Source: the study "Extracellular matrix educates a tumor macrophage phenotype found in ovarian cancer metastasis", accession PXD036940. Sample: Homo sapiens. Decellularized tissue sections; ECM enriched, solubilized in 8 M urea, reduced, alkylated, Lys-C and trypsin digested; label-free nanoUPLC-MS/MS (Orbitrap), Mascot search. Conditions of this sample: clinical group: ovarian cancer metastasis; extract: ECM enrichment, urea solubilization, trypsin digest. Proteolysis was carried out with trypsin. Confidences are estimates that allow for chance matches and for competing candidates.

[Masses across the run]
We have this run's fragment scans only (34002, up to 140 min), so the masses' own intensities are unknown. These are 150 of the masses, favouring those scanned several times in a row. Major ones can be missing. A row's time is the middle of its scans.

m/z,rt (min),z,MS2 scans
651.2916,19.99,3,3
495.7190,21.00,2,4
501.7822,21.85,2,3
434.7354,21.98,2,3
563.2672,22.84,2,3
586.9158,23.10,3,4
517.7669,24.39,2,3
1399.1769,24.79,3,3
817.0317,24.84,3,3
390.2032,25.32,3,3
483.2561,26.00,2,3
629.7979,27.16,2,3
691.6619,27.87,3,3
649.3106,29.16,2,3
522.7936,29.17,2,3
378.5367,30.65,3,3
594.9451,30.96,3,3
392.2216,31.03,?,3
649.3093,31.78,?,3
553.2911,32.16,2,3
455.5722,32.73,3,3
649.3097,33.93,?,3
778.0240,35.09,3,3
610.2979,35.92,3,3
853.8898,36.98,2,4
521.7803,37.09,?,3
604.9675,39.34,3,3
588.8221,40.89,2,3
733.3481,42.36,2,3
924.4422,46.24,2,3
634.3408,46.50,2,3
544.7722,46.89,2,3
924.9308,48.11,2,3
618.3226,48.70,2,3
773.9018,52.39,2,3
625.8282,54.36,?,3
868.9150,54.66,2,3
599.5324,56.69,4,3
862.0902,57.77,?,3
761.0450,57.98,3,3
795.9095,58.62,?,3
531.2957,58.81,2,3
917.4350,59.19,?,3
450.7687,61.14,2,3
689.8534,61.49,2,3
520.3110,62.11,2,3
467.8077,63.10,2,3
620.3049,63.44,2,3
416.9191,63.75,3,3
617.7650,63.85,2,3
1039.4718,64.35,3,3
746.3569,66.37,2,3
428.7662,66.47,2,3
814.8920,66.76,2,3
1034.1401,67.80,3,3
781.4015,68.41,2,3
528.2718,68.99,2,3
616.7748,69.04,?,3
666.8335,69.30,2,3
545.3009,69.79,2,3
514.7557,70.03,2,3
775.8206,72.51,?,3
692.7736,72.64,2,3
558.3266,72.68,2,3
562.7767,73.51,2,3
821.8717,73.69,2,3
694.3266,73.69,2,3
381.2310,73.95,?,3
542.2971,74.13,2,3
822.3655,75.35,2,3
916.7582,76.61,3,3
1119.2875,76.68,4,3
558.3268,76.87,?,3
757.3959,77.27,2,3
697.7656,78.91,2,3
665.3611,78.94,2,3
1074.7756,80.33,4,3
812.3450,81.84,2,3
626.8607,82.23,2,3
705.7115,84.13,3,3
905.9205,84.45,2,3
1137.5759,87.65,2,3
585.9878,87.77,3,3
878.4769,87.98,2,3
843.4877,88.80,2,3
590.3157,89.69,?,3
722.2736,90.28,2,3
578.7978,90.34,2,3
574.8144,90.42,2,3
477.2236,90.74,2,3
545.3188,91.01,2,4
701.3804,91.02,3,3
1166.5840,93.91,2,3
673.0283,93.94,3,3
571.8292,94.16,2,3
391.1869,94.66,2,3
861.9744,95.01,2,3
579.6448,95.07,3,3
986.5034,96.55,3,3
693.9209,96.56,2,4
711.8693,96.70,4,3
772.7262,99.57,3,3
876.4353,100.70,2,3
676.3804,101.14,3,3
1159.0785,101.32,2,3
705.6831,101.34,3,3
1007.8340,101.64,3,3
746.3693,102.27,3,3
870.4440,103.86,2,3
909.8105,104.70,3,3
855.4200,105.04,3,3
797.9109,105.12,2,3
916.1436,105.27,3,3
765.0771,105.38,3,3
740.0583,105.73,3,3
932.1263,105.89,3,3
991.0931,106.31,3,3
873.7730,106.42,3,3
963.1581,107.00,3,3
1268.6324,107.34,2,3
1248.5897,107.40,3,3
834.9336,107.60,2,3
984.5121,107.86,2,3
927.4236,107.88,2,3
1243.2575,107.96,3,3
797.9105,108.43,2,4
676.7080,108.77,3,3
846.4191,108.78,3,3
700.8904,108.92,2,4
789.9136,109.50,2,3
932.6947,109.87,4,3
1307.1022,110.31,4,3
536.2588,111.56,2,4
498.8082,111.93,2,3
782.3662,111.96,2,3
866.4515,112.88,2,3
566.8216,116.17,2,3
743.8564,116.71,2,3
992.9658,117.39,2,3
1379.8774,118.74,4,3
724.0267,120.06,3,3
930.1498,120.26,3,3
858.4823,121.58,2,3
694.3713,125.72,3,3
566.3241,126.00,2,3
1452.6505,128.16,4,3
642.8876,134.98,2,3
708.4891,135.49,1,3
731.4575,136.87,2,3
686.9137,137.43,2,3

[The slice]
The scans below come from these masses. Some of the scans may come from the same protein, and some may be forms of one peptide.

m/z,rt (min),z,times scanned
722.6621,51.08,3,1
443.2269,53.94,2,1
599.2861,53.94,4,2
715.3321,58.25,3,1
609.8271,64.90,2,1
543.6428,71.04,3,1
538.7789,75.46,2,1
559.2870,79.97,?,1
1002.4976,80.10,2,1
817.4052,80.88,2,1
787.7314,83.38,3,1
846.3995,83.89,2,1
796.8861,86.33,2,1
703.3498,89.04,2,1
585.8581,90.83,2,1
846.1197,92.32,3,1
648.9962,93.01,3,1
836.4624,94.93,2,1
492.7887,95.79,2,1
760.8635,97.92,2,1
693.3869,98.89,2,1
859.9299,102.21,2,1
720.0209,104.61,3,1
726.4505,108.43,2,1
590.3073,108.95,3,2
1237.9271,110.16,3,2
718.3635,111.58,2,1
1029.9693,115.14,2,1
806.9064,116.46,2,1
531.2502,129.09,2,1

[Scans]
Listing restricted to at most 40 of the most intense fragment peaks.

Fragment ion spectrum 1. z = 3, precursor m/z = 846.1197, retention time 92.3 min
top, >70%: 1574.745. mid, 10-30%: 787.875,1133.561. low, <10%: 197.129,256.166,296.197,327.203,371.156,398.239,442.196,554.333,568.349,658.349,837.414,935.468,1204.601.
Fragment ions:
1133.561: y10
1204.601: y11
1574.745: y15
787.875: y15^2
837.414: y16^2
935.468: y18^2
256.166: b3
568.349: b7
197.129: internal VP
296.197: internal VPV
327.203: internal AIAA
371.156: internal PGTD
442.196: internal PGTDA
First choice: AIAIAAGVPVVPGTDAPITSLHEAHE 0.90
Protein: Pyruvate carboxylase, mitochondrial (PC, P11498)

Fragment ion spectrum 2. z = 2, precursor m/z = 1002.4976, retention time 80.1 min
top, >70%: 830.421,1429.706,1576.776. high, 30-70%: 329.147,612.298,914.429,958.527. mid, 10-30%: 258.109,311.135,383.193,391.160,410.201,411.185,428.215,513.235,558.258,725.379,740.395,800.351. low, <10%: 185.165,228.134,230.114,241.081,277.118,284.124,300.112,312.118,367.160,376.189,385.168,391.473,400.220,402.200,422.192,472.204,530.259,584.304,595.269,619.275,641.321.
Fragment ions:
830.421: y8
958.527: y9
1429.706: y13
1576.776: y14
258.109: b2
329.147: b3
428.215: b4
241.081: b2-17
311.135: b3-18
312.118: b3-17
410.201: b4-18
411.185: b4-17
558.258: b5-17
800.351: b7-18
914.429: b8-17
230.114: a2
400.220: a4
228.134: internal NL
277.118: internal FE
284.124: internal PGE
376.189: internal VFE
391.160: internal FEN
472.204: internal ENLD
513.235: internal PGETQ
612.298: internal PGETQV
First choice: QEAVFENLDKPGETQVIS 0.90
Protein: Sulfide:quinone oxidoreductase, mitochondrial (SQOR, Q9Y6N5)

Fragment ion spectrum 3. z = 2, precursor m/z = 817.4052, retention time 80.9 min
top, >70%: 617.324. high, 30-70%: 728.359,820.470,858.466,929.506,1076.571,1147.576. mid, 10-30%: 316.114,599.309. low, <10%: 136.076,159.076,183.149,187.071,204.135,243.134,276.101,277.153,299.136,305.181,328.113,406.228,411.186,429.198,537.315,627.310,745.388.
Fragment ions:
204.135: y2
305.181: y3
406.228: y4
617.324: y6
745.388: y7
858.466: y8
929.506: y9
1076.571: y10
187.071: b2
316.114: b3
429.198: b4
599.309: y6-18
728.359: y7-17
411.186: b4-18
159.076: a2
243.134: internal EL
First choice: DAELEFAIQPNTTGK 0.99
Protein: Moesin (MSN, P26038) (or a close relative)

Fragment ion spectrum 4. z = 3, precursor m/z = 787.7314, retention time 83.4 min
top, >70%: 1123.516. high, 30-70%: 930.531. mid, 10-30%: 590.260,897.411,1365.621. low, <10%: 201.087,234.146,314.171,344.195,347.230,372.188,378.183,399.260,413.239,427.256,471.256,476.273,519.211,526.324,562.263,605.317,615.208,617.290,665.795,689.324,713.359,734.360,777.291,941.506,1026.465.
Fragment ions:
234.146: y2
347.230: y3
476.273: y4
605.317: y5
734.360: y6
1026.465: y8
1123.516: y9
562.263: y9^2
1365.621: y11
201.087: b2
314.171: b3
427.256: b4
526.324: b5
617.290: y10-18^2
399.260: a4
372.188: internal VSQG
519.211: internal PEYE
777.291: internal PEYEEE
First choice: AELLVSQGVVNQPEYEEEISK 0.99
Protein: 2-oxoglutarate dehydrogenase complex component E1 (OGDH, Q02218)

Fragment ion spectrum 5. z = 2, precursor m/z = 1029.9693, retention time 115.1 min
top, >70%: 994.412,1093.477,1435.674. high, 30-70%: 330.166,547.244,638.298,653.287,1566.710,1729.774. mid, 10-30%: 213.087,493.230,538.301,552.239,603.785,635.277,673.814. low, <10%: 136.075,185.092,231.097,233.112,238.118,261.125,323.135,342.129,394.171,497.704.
Fragment ions:
233.112: y2
330.166: y3
493.230: y4
552.239: b5
653.287: b6
994.412: b9
497.704: b9^2
1093.477: b10
547.244: b10^2
603.785: b11^2
1435.674: b14
1566.710: b15
1729.774: b16
635.277: b6-18
638.298: b12-18^2
673.814: b13-18^2
185.092: internal PD-28
213.087: internal PD
261.125: internal YP
342.129: internal PED
136.075: imm(Y)
First choice: HGEEVTPEDVLSAAMYPDV 0.99
Protein: Pyruvate carboxylase, mitochondrial (PC, P11498)

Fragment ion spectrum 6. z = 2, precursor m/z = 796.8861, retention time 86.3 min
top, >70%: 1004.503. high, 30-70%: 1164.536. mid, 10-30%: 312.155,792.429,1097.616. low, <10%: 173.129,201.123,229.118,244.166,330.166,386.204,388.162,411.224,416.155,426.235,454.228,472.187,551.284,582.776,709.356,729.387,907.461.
Fragment ions:
551.284: y4
792.429: y7
907.461: y8
454.228: y8^2
1004.503: y9
1164.536: y10
582.776: y10^2
229.118: b2
330.166: b3
386.204: y3-18
312.155: b3-18
411.224: b4-18
201.123: a2
472.187: internal VC(cam)PD
First choice: N(deam)LTVC(cam)PDGALFEQK 0.90
Protein: Sodium/potassium-transporting ATPase subunit beta-3 (ATP1B3, P54709)

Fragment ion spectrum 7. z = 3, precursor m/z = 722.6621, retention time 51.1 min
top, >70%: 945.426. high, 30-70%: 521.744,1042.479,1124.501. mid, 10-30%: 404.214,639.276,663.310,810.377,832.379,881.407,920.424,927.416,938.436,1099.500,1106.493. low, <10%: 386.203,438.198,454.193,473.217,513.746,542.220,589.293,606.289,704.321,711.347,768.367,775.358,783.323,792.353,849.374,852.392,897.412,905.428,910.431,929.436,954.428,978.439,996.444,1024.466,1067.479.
Fragment ions:
929.436: y10
1042.479: y11
521.744: y11^2
1099.500: y12
905.428: y20^2
454.193: b5
792.353: b9
849.374: b10
996.444: b11
1067.479: b12
1124.501: b13
1024.466: y11-18
978.439: b11-18
1106.493: b13-18
438.198: internal P(ox)GPP(ox)G
542.220: internal P(ox)GADGQ
First choice: GEP(ox)GPP(ox)GPAGFAGP(ox)P(ox)GADGQP(ox)GAK 0.35 or none of these 0.65
Protein: Collagen alpha-1(I) chain (COL1A1, P02452), if the peptide is right

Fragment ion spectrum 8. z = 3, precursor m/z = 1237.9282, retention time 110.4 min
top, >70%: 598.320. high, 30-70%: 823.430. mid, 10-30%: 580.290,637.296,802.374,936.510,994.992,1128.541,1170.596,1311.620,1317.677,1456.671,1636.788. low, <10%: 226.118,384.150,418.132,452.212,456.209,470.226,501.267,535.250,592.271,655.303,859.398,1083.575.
Fragment ions:
501.267: y4
598.320: y5
823.430: y7
936.510: y8
1083.575: y9
1170.596: y10
1317.677: y11
1636.788: y14
994.992: y18^2
1128.541: y21^2
655.303: b8
1456.671: b17
384.150: b5-18
637.296: b8-18
226.118: internal PQ
452.212: internal PPQE
535.250: internal P(ox)P(ox)GPPG
First choice: TGDAGPVGPP(ox)GP(ox)P(ox)GPPGP(ox)PGPPSAGFDFSFLPQPPQEK 0.05 or TGDAGPVGP(ox)P(ox)GPP(ox)GPPGP(ox)PGPPSAGFDFSFLPQPPQEK 0.05 or TGDAGPVGP(ox)P(ox)GP(ox)PGPPGPP(ox)GPPSAGFDFSFLPQPPQEK 0.05 or TGDAGPVGPP(ox)GP(ox)PGPP(ox)GP(ox)PGPPSAGFDFSFLPQPPQEK 0.05 or none of these 0.80
The fragments leave the site open.
Protein: Collagen alpha-1(I) chain (COL1A1, P02452), if the peptide is right

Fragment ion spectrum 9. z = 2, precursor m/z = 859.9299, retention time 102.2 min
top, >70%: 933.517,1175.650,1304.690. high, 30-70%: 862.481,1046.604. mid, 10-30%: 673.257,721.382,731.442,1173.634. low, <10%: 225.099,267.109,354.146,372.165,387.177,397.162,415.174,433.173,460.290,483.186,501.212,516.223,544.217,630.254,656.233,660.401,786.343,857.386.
Fragment ions:
460.290: y4
660.401: y6
731.442: y7
862.481: y8
933.517: y9
1046.604: y10
1175.650: y11
1304.690: y12
721.382: y13^2
415.174: b3
544.217: b4
673.257: b5
786.343: b6
857.386: b7
397.162: b3-18
387.177: a3
516.223: a4
225.099: internal SH
267.109: internal HE
483.186: internal SHEE
First choice: (carb)-FSHEEIAMATVTALR 0.85 or none of these 0.15
Protein: Fructose-bisphosphate aldolase A (ALDOA, P04075)

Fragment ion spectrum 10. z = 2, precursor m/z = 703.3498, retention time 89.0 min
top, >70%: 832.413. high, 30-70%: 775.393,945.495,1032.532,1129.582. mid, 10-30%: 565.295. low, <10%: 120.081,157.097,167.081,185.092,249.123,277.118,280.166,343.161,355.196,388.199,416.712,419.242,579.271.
Fragment ions:
419.242: y3
579.271: y4
775.393: y6
388.199: y6^2
832.413: y7
416.712: y7^2
945.495: y8
1032.532: y9
1129.582: y10
565.295: y10^2
277.118: b2
249.123: a2
157.097: internal PS-28
167.081: internal PS-18
185.092: internal PS
355.196: internal PSLG
120.081: imm(F)
First choice: FEPSLGPVC(cam)PFR 0.99
Protein: Decorin (DCN, P07585)

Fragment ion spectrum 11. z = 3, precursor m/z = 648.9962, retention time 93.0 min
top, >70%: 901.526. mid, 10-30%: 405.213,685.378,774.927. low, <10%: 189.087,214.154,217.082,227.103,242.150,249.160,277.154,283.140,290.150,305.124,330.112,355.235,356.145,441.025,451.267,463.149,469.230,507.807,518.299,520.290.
Fragment ions:
520.290: y4
901.526: y8
451.267: y8^2
507.807: y9^2
685.378: y12^2
217.082: b2
463.149: b4
330.112: b3-18
189.087: a2
227.103: internal PE
356.145: internal PEE
469.230: internal LPEE
First choice: DTMDLPEELPGVKPFTR 0.90
Protein: Methylmalonyl-CoA mutase, mitochondrial (MMUT, P22033)

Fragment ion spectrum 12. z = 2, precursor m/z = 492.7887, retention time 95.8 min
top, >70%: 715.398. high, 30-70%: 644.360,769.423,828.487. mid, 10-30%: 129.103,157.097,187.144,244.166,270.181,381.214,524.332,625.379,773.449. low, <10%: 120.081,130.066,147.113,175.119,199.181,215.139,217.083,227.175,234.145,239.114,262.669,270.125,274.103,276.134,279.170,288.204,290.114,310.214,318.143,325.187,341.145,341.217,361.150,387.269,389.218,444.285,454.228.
Fragment ions:
147.113: y1
234.145: y2
444.285: y4
644.360: y6
715.398: y7
828.487: y8
157.097: b1
270.181: b2
341.217: b3
129.103: a1
First choice: (carb)-LLAAEPLSK 0.85 or none of these 0.15
Protein: Procollagen galactosyltransferase 1 (COLGALT1, Q8NBJ5)

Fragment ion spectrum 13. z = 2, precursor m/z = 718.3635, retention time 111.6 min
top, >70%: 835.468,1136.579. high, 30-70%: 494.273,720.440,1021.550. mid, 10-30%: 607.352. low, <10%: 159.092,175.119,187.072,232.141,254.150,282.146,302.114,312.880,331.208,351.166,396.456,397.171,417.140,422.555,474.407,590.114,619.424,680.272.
Fragment ions:
175.119: y1
232.141: y2
331.208: y3
494.273: y4
607.352: y5
720.440: y6
835.468: y7
1021.550: y8
1136.579: y9
187.072: b2
282.146: b3-18
397.171: b4-18
302.114: internal DW
417.140: internal DWD
159.092: imm(W)
First choice: EGLDWDLIYVGR 0.99
Protein: Procollagen galactosyltransferase 1 (COLGALT1, Q8NBJ5)

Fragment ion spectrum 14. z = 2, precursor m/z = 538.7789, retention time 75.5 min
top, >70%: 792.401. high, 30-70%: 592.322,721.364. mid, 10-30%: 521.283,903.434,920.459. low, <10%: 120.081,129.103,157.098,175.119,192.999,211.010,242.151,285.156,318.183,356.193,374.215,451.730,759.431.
Fragment ions:
175.119: y1
374.215: y3
521.283: y4
592.322: y5
721.364: y6
792.401: y7
920.459: y8
157.098: b1
285.156: b2
356.193: b3
903.434: y8-17
451.730: y8-18^2
129.103: a1
120.081: imm(F)
First choice: (carb)-LQAEAFQAR 0.90
Protein: Apolipoprotein E (APOE, P02649)

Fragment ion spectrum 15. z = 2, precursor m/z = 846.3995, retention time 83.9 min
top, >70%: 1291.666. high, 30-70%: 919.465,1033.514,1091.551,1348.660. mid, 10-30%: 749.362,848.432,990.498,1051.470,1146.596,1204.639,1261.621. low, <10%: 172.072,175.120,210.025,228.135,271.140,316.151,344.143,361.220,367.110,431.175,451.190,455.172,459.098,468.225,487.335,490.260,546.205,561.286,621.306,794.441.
Fragment ions:
175.120: y1
361.220: y3
490.260: y4
621.306: y5
749.362: y6
848.432: y7
919.465: y8
1033.514: y9
1146.596: y10
1261.621: y11
1348.660: y12
344.143: b3
431.175: b4
546.205: b5
316.151: a3
228.135: internal LN
First choice: DDLSDLNAVQMESVR 0.99
Protein: Membrane-associated progesterone receptor component 2 (PGRMC2, O15173)

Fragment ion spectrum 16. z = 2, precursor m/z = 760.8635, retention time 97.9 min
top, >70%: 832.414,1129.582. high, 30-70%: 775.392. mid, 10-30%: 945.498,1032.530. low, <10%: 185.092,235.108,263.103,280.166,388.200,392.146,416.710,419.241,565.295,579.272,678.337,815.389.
Compared with scan 10, the neutral mass is about 115.03 Da heavier. Recurring here: scan 10's y6, y6^2, y7, y7^2, y8, y9, y10 and y10^2. Moved by the same mass: scan 10's b2 to 392.146 (b3 here).
Fragment ions:
419.241: y3
579.272: y4
678.337: y5
775.392: y6
388.200: y6^2
832.414: y7
416.710: y7^2
945.498: y8
1032.530: y9
1129.582: y10
565.295: y10^2
263.103: b2
392.146: b3
815.389: y7-17
235.108: a2
185.092: internal PS
First choice: DFEPSLGPVC(cam)PFR 0.99
Protein: Decorin (DCN, P07585)

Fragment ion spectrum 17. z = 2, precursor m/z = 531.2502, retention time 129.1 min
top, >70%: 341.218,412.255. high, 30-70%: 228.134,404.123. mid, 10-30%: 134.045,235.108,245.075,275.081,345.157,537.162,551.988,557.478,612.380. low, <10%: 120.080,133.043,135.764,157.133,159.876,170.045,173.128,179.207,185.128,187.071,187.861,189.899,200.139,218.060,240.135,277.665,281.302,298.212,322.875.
Fragment ions:
134.045: y1
537.162: y5
228.134: b2
341.218: b3
412.255: b4
245.075: y2-18
200.139: a2
157.133: internal LA-28
185.128: internal LA
187.071: internal GE
218.060: internal C(cam)G
275.081: internal C(cam)GG
298.212: internal LLA
345.157: internal ALC(cam)
404.123: internal C(cam)GGE
133.043: imm(C(cam))
First choice: (carb)-ALLALC(cam)GGED 0.90
Protein: Annexin A6 (ANXA6, P08133)

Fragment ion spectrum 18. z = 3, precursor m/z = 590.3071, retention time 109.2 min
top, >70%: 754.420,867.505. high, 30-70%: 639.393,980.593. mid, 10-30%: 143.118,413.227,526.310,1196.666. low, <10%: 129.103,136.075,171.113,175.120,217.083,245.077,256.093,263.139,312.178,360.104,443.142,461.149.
Fragment ions:
175.120: y1
312.178: y2
413.227: y3
526.310: y4
639.393: y5
754.420: y6
867.505: y7
980.593: y8
1196.666: y10
171.113: b2
143.118: a2
217.083: internal TD
245.077: internal DE
360.104: internal DED
461.149: internal TDED
First choice: GLGTDEDTIIDIITHR 0.99
Protein: Annexin A6 (ANXA6, P08133)

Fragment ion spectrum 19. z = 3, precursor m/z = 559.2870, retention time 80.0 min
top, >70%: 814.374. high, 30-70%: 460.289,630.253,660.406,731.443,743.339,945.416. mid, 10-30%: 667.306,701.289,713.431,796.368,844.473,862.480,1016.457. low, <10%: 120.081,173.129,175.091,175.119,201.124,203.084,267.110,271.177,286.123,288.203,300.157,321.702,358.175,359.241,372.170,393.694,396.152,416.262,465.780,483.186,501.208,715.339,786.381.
Against scan 9, the neutral mass is about 43.01 Da lighter. The peaks in common include scan 9's y4, y6, y7 and y8. Moved by the same mass: that scan's b3 to 372.170, b4 to 501.208, b5 to 630.253, b6 to 743.339, b7 to 814.374.
Fragment ions:
175.119: y1
288.203: y2
359.241: y3
460.289: y4
660.406: y6
731.443: y7
862.480: y8
372.170: b3
501.208: b4
630.253: b5
743.339: b6
814.374: b7
945.416: b8
1016.457: b9
271.177: y2-17
321.702: y6-18^2
713.431: y7-18
844.473: y8-18
796.368: b7-18
715.339: a6
786.381: a7
173.129: internal TV-28
175.091: internal AM-28
201.124: internal TV
203.084: internal AM
267.110: internal HE
396.152: internal HEE
483.186: internal SHEE
120.081: imm(F)
First choice: FSHEEIAMATVTALR 0.99
Protein: Fructose-bisphosphate aldolase A (ALDOA, P04075)

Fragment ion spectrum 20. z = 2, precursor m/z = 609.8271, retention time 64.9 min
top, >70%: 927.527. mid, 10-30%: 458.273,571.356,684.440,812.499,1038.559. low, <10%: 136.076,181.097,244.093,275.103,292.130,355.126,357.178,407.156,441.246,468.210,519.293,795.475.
Fragment ions:
458.273: y4
571.356: y5
684.440: y6
812.499: y7
927.527: y8
292.130: b2
407.156: b3
441.246: y4-17
795.475: y7-17
1038.559: y9-17
519.293: y9-18^2
275.103: b2-17
244.093: internal QD
357.178: internal DQL
136.076: imm(Y)
First choice: YQDQLLPVSR 0.99
Protein: Tryptase beta-2 (TPSB2, P20231) (or a close relative)

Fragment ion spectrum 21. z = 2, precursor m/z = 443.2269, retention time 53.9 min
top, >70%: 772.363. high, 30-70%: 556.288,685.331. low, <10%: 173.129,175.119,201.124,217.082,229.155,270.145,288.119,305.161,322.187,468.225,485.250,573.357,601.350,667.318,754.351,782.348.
Fragment ions:
175.119: y1
322.187: y2
485.250: y3
556.288: y4
685.331: y5
772.363: y6
201.124: b2
305.161: y2-17
468.225: y3-17
667.318: y5-18
754.351: y6-18
173.129: a2
217.082: internal SE
288.119: internal SEA
First choice: LSEAYFR 0.99
Protein: Sulfide:quinone oxidoreductase, mitochondrial (SQOR, Q9Y6N5)

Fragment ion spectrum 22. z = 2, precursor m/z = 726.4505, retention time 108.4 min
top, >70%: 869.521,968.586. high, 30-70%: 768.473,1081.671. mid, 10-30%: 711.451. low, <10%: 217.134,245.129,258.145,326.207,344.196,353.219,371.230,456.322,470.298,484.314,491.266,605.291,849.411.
Fragment ions:
711.451: y6
768.473: y7
869.521: y8
968.586: y9
1081.671: y10
258.145: b3
371.230: b4
484.314: b5
353.219: b4-18
First choice: SGLLLVTGPLVLNR 0.90
Protein: Large ribosomal subunit protein eL6 (RPL6, Q02878)

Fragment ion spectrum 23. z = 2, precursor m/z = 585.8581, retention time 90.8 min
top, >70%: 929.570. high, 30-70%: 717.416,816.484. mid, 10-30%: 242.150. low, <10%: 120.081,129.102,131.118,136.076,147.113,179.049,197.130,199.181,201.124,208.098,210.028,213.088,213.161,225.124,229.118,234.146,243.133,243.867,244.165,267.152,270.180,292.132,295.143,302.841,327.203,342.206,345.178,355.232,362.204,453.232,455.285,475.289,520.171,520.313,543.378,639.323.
Fragment ions:
147.113: y1
234.146: y2
362.204: y3
475.289: y4
717.416: y6
816.484: y7
929.570: y8
242.150: b2
355.232: b3
129.102: y1-18
345.178: y3-17
520.313: y9-18^2
225.124: b2-17
201.124: internal VE-28
213.161: internal LV
229.118: internal VE
243.133: internal EI
342.206: internal LVE
455.285: internal LVEI
First choice: LQLVEILQSK 0.99
Protein: Unconventional myosin-Ic (MYO1C, O00159)

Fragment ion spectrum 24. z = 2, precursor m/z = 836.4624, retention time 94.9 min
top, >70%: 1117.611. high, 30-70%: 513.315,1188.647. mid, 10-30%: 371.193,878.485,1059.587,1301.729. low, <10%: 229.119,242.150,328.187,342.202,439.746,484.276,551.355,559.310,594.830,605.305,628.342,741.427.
Fragment ions:
513.315: y4
628.342: y5
741.427: y6
878.485: y7
439.746: y7^2
1117.611: y10
559.310: y10^2
1188.647: y11
594.830: y11^2
1301.729: y12
242.150: b2
371.193: b3
484.276: b4
229.119: internal VE
342.202: internal VEI
605.305: internal PAAHLD
First choice: (carb)-VVEIAPAAHLDPQLR 0.85 or none of these 0.15
Protein: Pyruvate carboxylase, mitochondrial (PC, P11498)

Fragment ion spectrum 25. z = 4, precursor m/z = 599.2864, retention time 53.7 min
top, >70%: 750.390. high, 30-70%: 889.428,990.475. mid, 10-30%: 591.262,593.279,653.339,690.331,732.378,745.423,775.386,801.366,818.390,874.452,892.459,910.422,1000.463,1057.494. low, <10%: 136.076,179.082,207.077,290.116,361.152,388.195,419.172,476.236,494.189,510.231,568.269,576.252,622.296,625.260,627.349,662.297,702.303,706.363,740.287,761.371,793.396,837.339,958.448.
Fragment ions:
653.339: y6
750.390: y7
910.422: y8
1057.494: y9
702.303: y13^2
801.366: y15^2
958.448: y18^2
593.279: b5
706.363: b6
793.396: b7
892.459: b8
732.378: y7-18
576.252: b5-17
775.386: b7-18
388.195: b7-18^2
874.452: b8-18
First choice: LHNNNISVVGSSDFC(cam)PPGHNTK 0.90
Protein: Decorin (DCN, P07585)

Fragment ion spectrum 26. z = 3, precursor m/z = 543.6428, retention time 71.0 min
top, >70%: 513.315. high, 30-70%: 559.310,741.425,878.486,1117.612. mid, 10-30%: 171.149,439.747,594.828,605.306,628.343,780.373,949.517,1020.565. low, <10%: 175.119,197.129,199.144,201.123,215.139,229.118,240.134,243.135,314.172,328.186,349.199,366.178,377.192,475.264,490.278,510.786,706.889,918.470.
Against scan 24, this peptide measures about 43.00 Da lighter. The peaks in common include scan 24's y4, y5, y6, y7, y7^2, y10, y10^2 and y11^2. Moved by the same mass: that scan's b2 to 199.144, b3 to 328.186.
Fragment ions:
175.119: y1
513.315: y4
628.343: y5
741.425: y6
878.486: y7
439.747: y7^2
949.517: y8
475.264: y8^2
1020.565: y9
510.786: y9^2
1117.612: y10
559.310: y10^2
594.828: y11^2
199.144: b2
328.186: b3
706.889: y13-18^2
171.149: a2
201.123: internal VE-28
215.139: internal EI-28
229.118: internal VE
240.134: internal APA
243.135: internal EI
314.172: internal EIA
366.178: internal HLD
377.192: internal PAAH
490.278: internal PAAHL
605.306: internal PAAHLD
First choice: VVEIAPAAHLDPQLR 0.99
Protein: Pyruvate carboxylase, mitochondrial (PC, P11498)

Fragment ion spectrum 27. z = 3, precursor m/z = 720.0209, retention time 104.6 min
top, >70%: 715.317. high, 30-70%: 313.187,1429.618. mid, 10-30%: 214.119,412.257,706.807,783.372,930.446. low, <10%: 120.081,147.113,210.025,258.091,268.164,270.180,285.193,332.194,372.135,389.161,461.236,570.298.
Fragment ions:
147.113: y1
332.194: y3
461.236: y4
783.372: y7
930.446: y8
1429.618: y12
715.317: y12^2
214.119: b2
313.187: b3
412.257: b4
706.807: y12-17^2
285.193: a3
258.091: internal PC(cam)
270.180: internal VLG
372.135: internal PC(cam)N
120.081: imm(F)
First choice: (carb)-GLVVLGFPC(cam)NQFGHQENAK 0.90
Protein: Glutathione peroxidase 1 (GPX1, P07203)

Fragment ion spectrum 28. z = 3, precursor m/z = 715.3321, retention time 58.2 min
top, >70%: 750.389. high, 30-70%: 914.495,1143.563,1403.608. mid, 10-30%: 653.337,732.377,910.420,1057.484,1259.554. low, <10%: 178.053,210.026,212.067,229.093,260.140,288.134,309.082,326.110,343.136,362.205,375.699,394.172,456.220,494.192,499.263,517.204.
Against scan 25, the neutral mass is about 250.14 Da lighter. Recurring here: that scan's y6, y7, y8 and y9. Shifted by that mass: scan 25's b5 to 343.136 (b3 here), b6 to 456.220 (b4 here).
Fragment ions:
362.205: y3
499.263: y4
653.337: y6
750.389: y7
375.699: y7^2
910.420: y8
1057.484: y9
1259.554: y11
1403.608: y13
229.093: b2
343.136: b3
456.220: b4
732.377: y7-18
212.067: b2-17
326.110: b3-17
First choice: NNNISVVGSSDFC(cam)PPGHNTK 0.99
Protein: Decorin (DCN, P07585)

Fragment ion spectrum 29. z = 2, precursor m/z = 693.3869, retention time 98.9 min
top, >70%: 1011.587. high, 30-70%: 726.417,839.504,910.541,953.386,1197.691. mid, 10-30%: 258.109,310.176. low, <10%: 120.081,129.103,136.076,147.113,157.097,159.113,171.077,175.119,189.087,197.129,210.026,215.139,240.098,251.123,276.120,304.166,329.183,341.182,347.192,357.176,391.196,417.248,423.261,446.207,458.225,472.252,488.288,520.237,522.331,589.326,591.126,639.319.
Fragment ions:
147.113: y1
310.176: y2
423.261: y3
522.331: y4
726.417: y6
839.504: y7
910.541: y8
1011.587: y9
1197.691: y11
189.087: b2
276.120: b3
129.103: y1-18
171.077: b2-18
258.109: b3-18
357.176: b4-18
458.225: b5-18
304.166: internal GFV
417.248: internal LGFV
120.081: imm(F)
136.076: imm(Y)
First choice: STSVTALGFVLYK 0.99
Protein: Amine oxidase [flavin-containing] A (MAOA, P21397)

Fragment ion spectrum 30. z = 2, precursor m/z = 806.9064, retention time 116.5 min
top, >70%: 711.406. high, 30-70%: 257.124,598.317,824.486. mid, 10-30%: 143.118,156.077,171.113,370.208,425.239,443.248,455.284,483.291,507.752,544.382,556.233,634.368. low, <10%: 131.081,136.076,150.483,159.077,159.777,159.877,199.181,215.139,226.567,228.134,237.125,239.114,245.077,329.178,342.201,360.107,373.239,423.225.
Relative to scan 18, this peptide measures about 156.10 Da lighter. Recurring here: that scan's b2. Moved by the same mass: that scan's y2 to 156.077 (y1 here), y3 to 257.124 (y2 here), y4 to 370.208 (y3 here), y5 to 483.291 (y4 here), y6 to 598.317 (y5 here).
Fragment ions:
156.077: y1
257.124: y2
370.208: y3
483.291: y4
598.317: y5
711.406: y6
824.486: y7
171.113: b2
228.134: b3
329.178: b4
239.114: y2-18
143.118: a2
131.081: internal GT-28
159.077: internal GT
215.139: internal TI
245.077: internal DE
342.201: internal IID
443.248: internal DTII
455.284: internal IIDI
First choice: GLGTDEDTIIDIITH 0.99
Protein: Annexin A6 (ANXA6, P08133)

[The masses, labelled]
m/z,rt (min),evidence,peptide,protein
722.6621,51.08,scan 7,GEP(ox)GPP(ox)GPAGFAGP(ox)P(ox)GADGQP(ox)GAK (only a guess),"COL1A1, if the peptide is right"
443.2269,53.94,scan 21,LSEAYFR,SQOR
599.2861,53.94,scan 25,LHNNNISVVGSSDFC(cam)PPGHNTK,DCN
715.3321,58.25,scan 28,NNNISVVGSSDFC(cam)PPGHNTK,DCN
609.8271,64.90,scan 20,YQDQLLPVSR,TPSB2 (or a close relative)
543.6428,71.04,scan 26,VVEIAPAAHLDPQLR,PC
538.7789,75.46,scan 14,(carb)-LQAEAFQAR,APOE
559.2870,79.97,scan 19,FSHEEIAMATVTALR,ALDOA
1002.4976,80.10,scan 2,QEAVFENLDKPGETQVIS,SQOR
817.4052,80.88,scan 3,DAELEFAIQPNTTGK,MSN (or a close relative)
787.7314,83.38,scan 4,AELLVSQGVVNQPEYEEEISK,OGDH
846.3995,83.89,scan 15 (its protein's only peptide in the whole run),DDLSDLNAVQMESVR,PGRMC2 (rests on one peptide)
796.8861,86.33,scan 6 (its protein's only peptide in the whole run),N(deam)LTVC(cam)PDGALFEQK,ATP1B3 (rests on one peptide)
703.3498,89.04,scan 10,FEPSLGPVC(cam)PFR,DCN
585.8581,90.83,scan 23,LQLVEILQSK,MYO1C
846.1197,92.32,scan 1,AIAIAAGVPVVPGTDAPITSLHEAHE,PC
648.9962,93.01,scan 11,DTMDLPEELPGVKPFTR,MMUT
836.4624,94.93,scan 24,(carb)-VVEIAPAAHLDPQLR,PC
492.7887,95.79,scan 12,(carb)-LLAAEPLSK,COLGALT1
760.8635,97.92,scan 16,DFEPSLGPVC(cam)PFR,DCN
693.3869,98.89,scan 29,STSVTALGFVLYK,MAOA
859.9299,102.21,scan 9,(carb)-FSHEEIAMATVTALR,ALDOA
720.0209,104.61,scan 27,(carb)-GLVVLGFPC(cam)NQFGHQENAK,GPX1
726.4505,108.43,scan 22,SGLLLVTGPLVLNR,RPL6
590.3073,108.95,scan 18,GLGTDEDTIIDIITHR,ANXA6
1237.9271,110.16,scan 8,TGDAGPVGPP(ox)GP(ox)P(ox)GPPGP(ox)PGPPSAGFDFSFLPQPPQEK (only a guess),"COL1A1, if the peptide is right"
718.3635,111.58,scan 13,EGLDWDLIYVGR,COLGALT1
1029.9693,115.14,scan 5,HGEEVTPEDVLSAAMYPDV,PC
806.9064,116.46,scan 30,GLGTDEDTIIDIITH,ANXA6
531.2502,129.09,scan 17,(carb)-ALLALC(cam)GGED,ANXA6

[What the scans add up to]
- Scans 1, 5, 24 and 26: 3 peptides of Pyruvate carboxylase, mitochondrial (PC, P11498). These scans cover residues 157-182, 274-288 and 998-1016 of its 1178 residues.
- Scans 2 and 21: 2 peptides of Sulfide:quinone oxidoreductase, mitochondrial (SQOR, Q9Y6N5). These scans cover residues 211-217 and 271-288 of its 450 residues.
- Scans 10, 16, 25 and 28: 4 peptides of Decorin (DCN, P07585). These scans cover residues 45-57 and 299-320 of its 359 residues.
- Scans 12 and 13: 2 peptides of Procollagen galactosyltransferase 1 (COLGALT1, Q8NBJ5). These scans cover residues 458-469 and 509-517 of its 622 residues.
- Scans 17, 18 and 30: 3 peptides of Annexin A6 (ANXA6, P08133). These scans cover residues 378-393 and 664-673 of its 673 residues.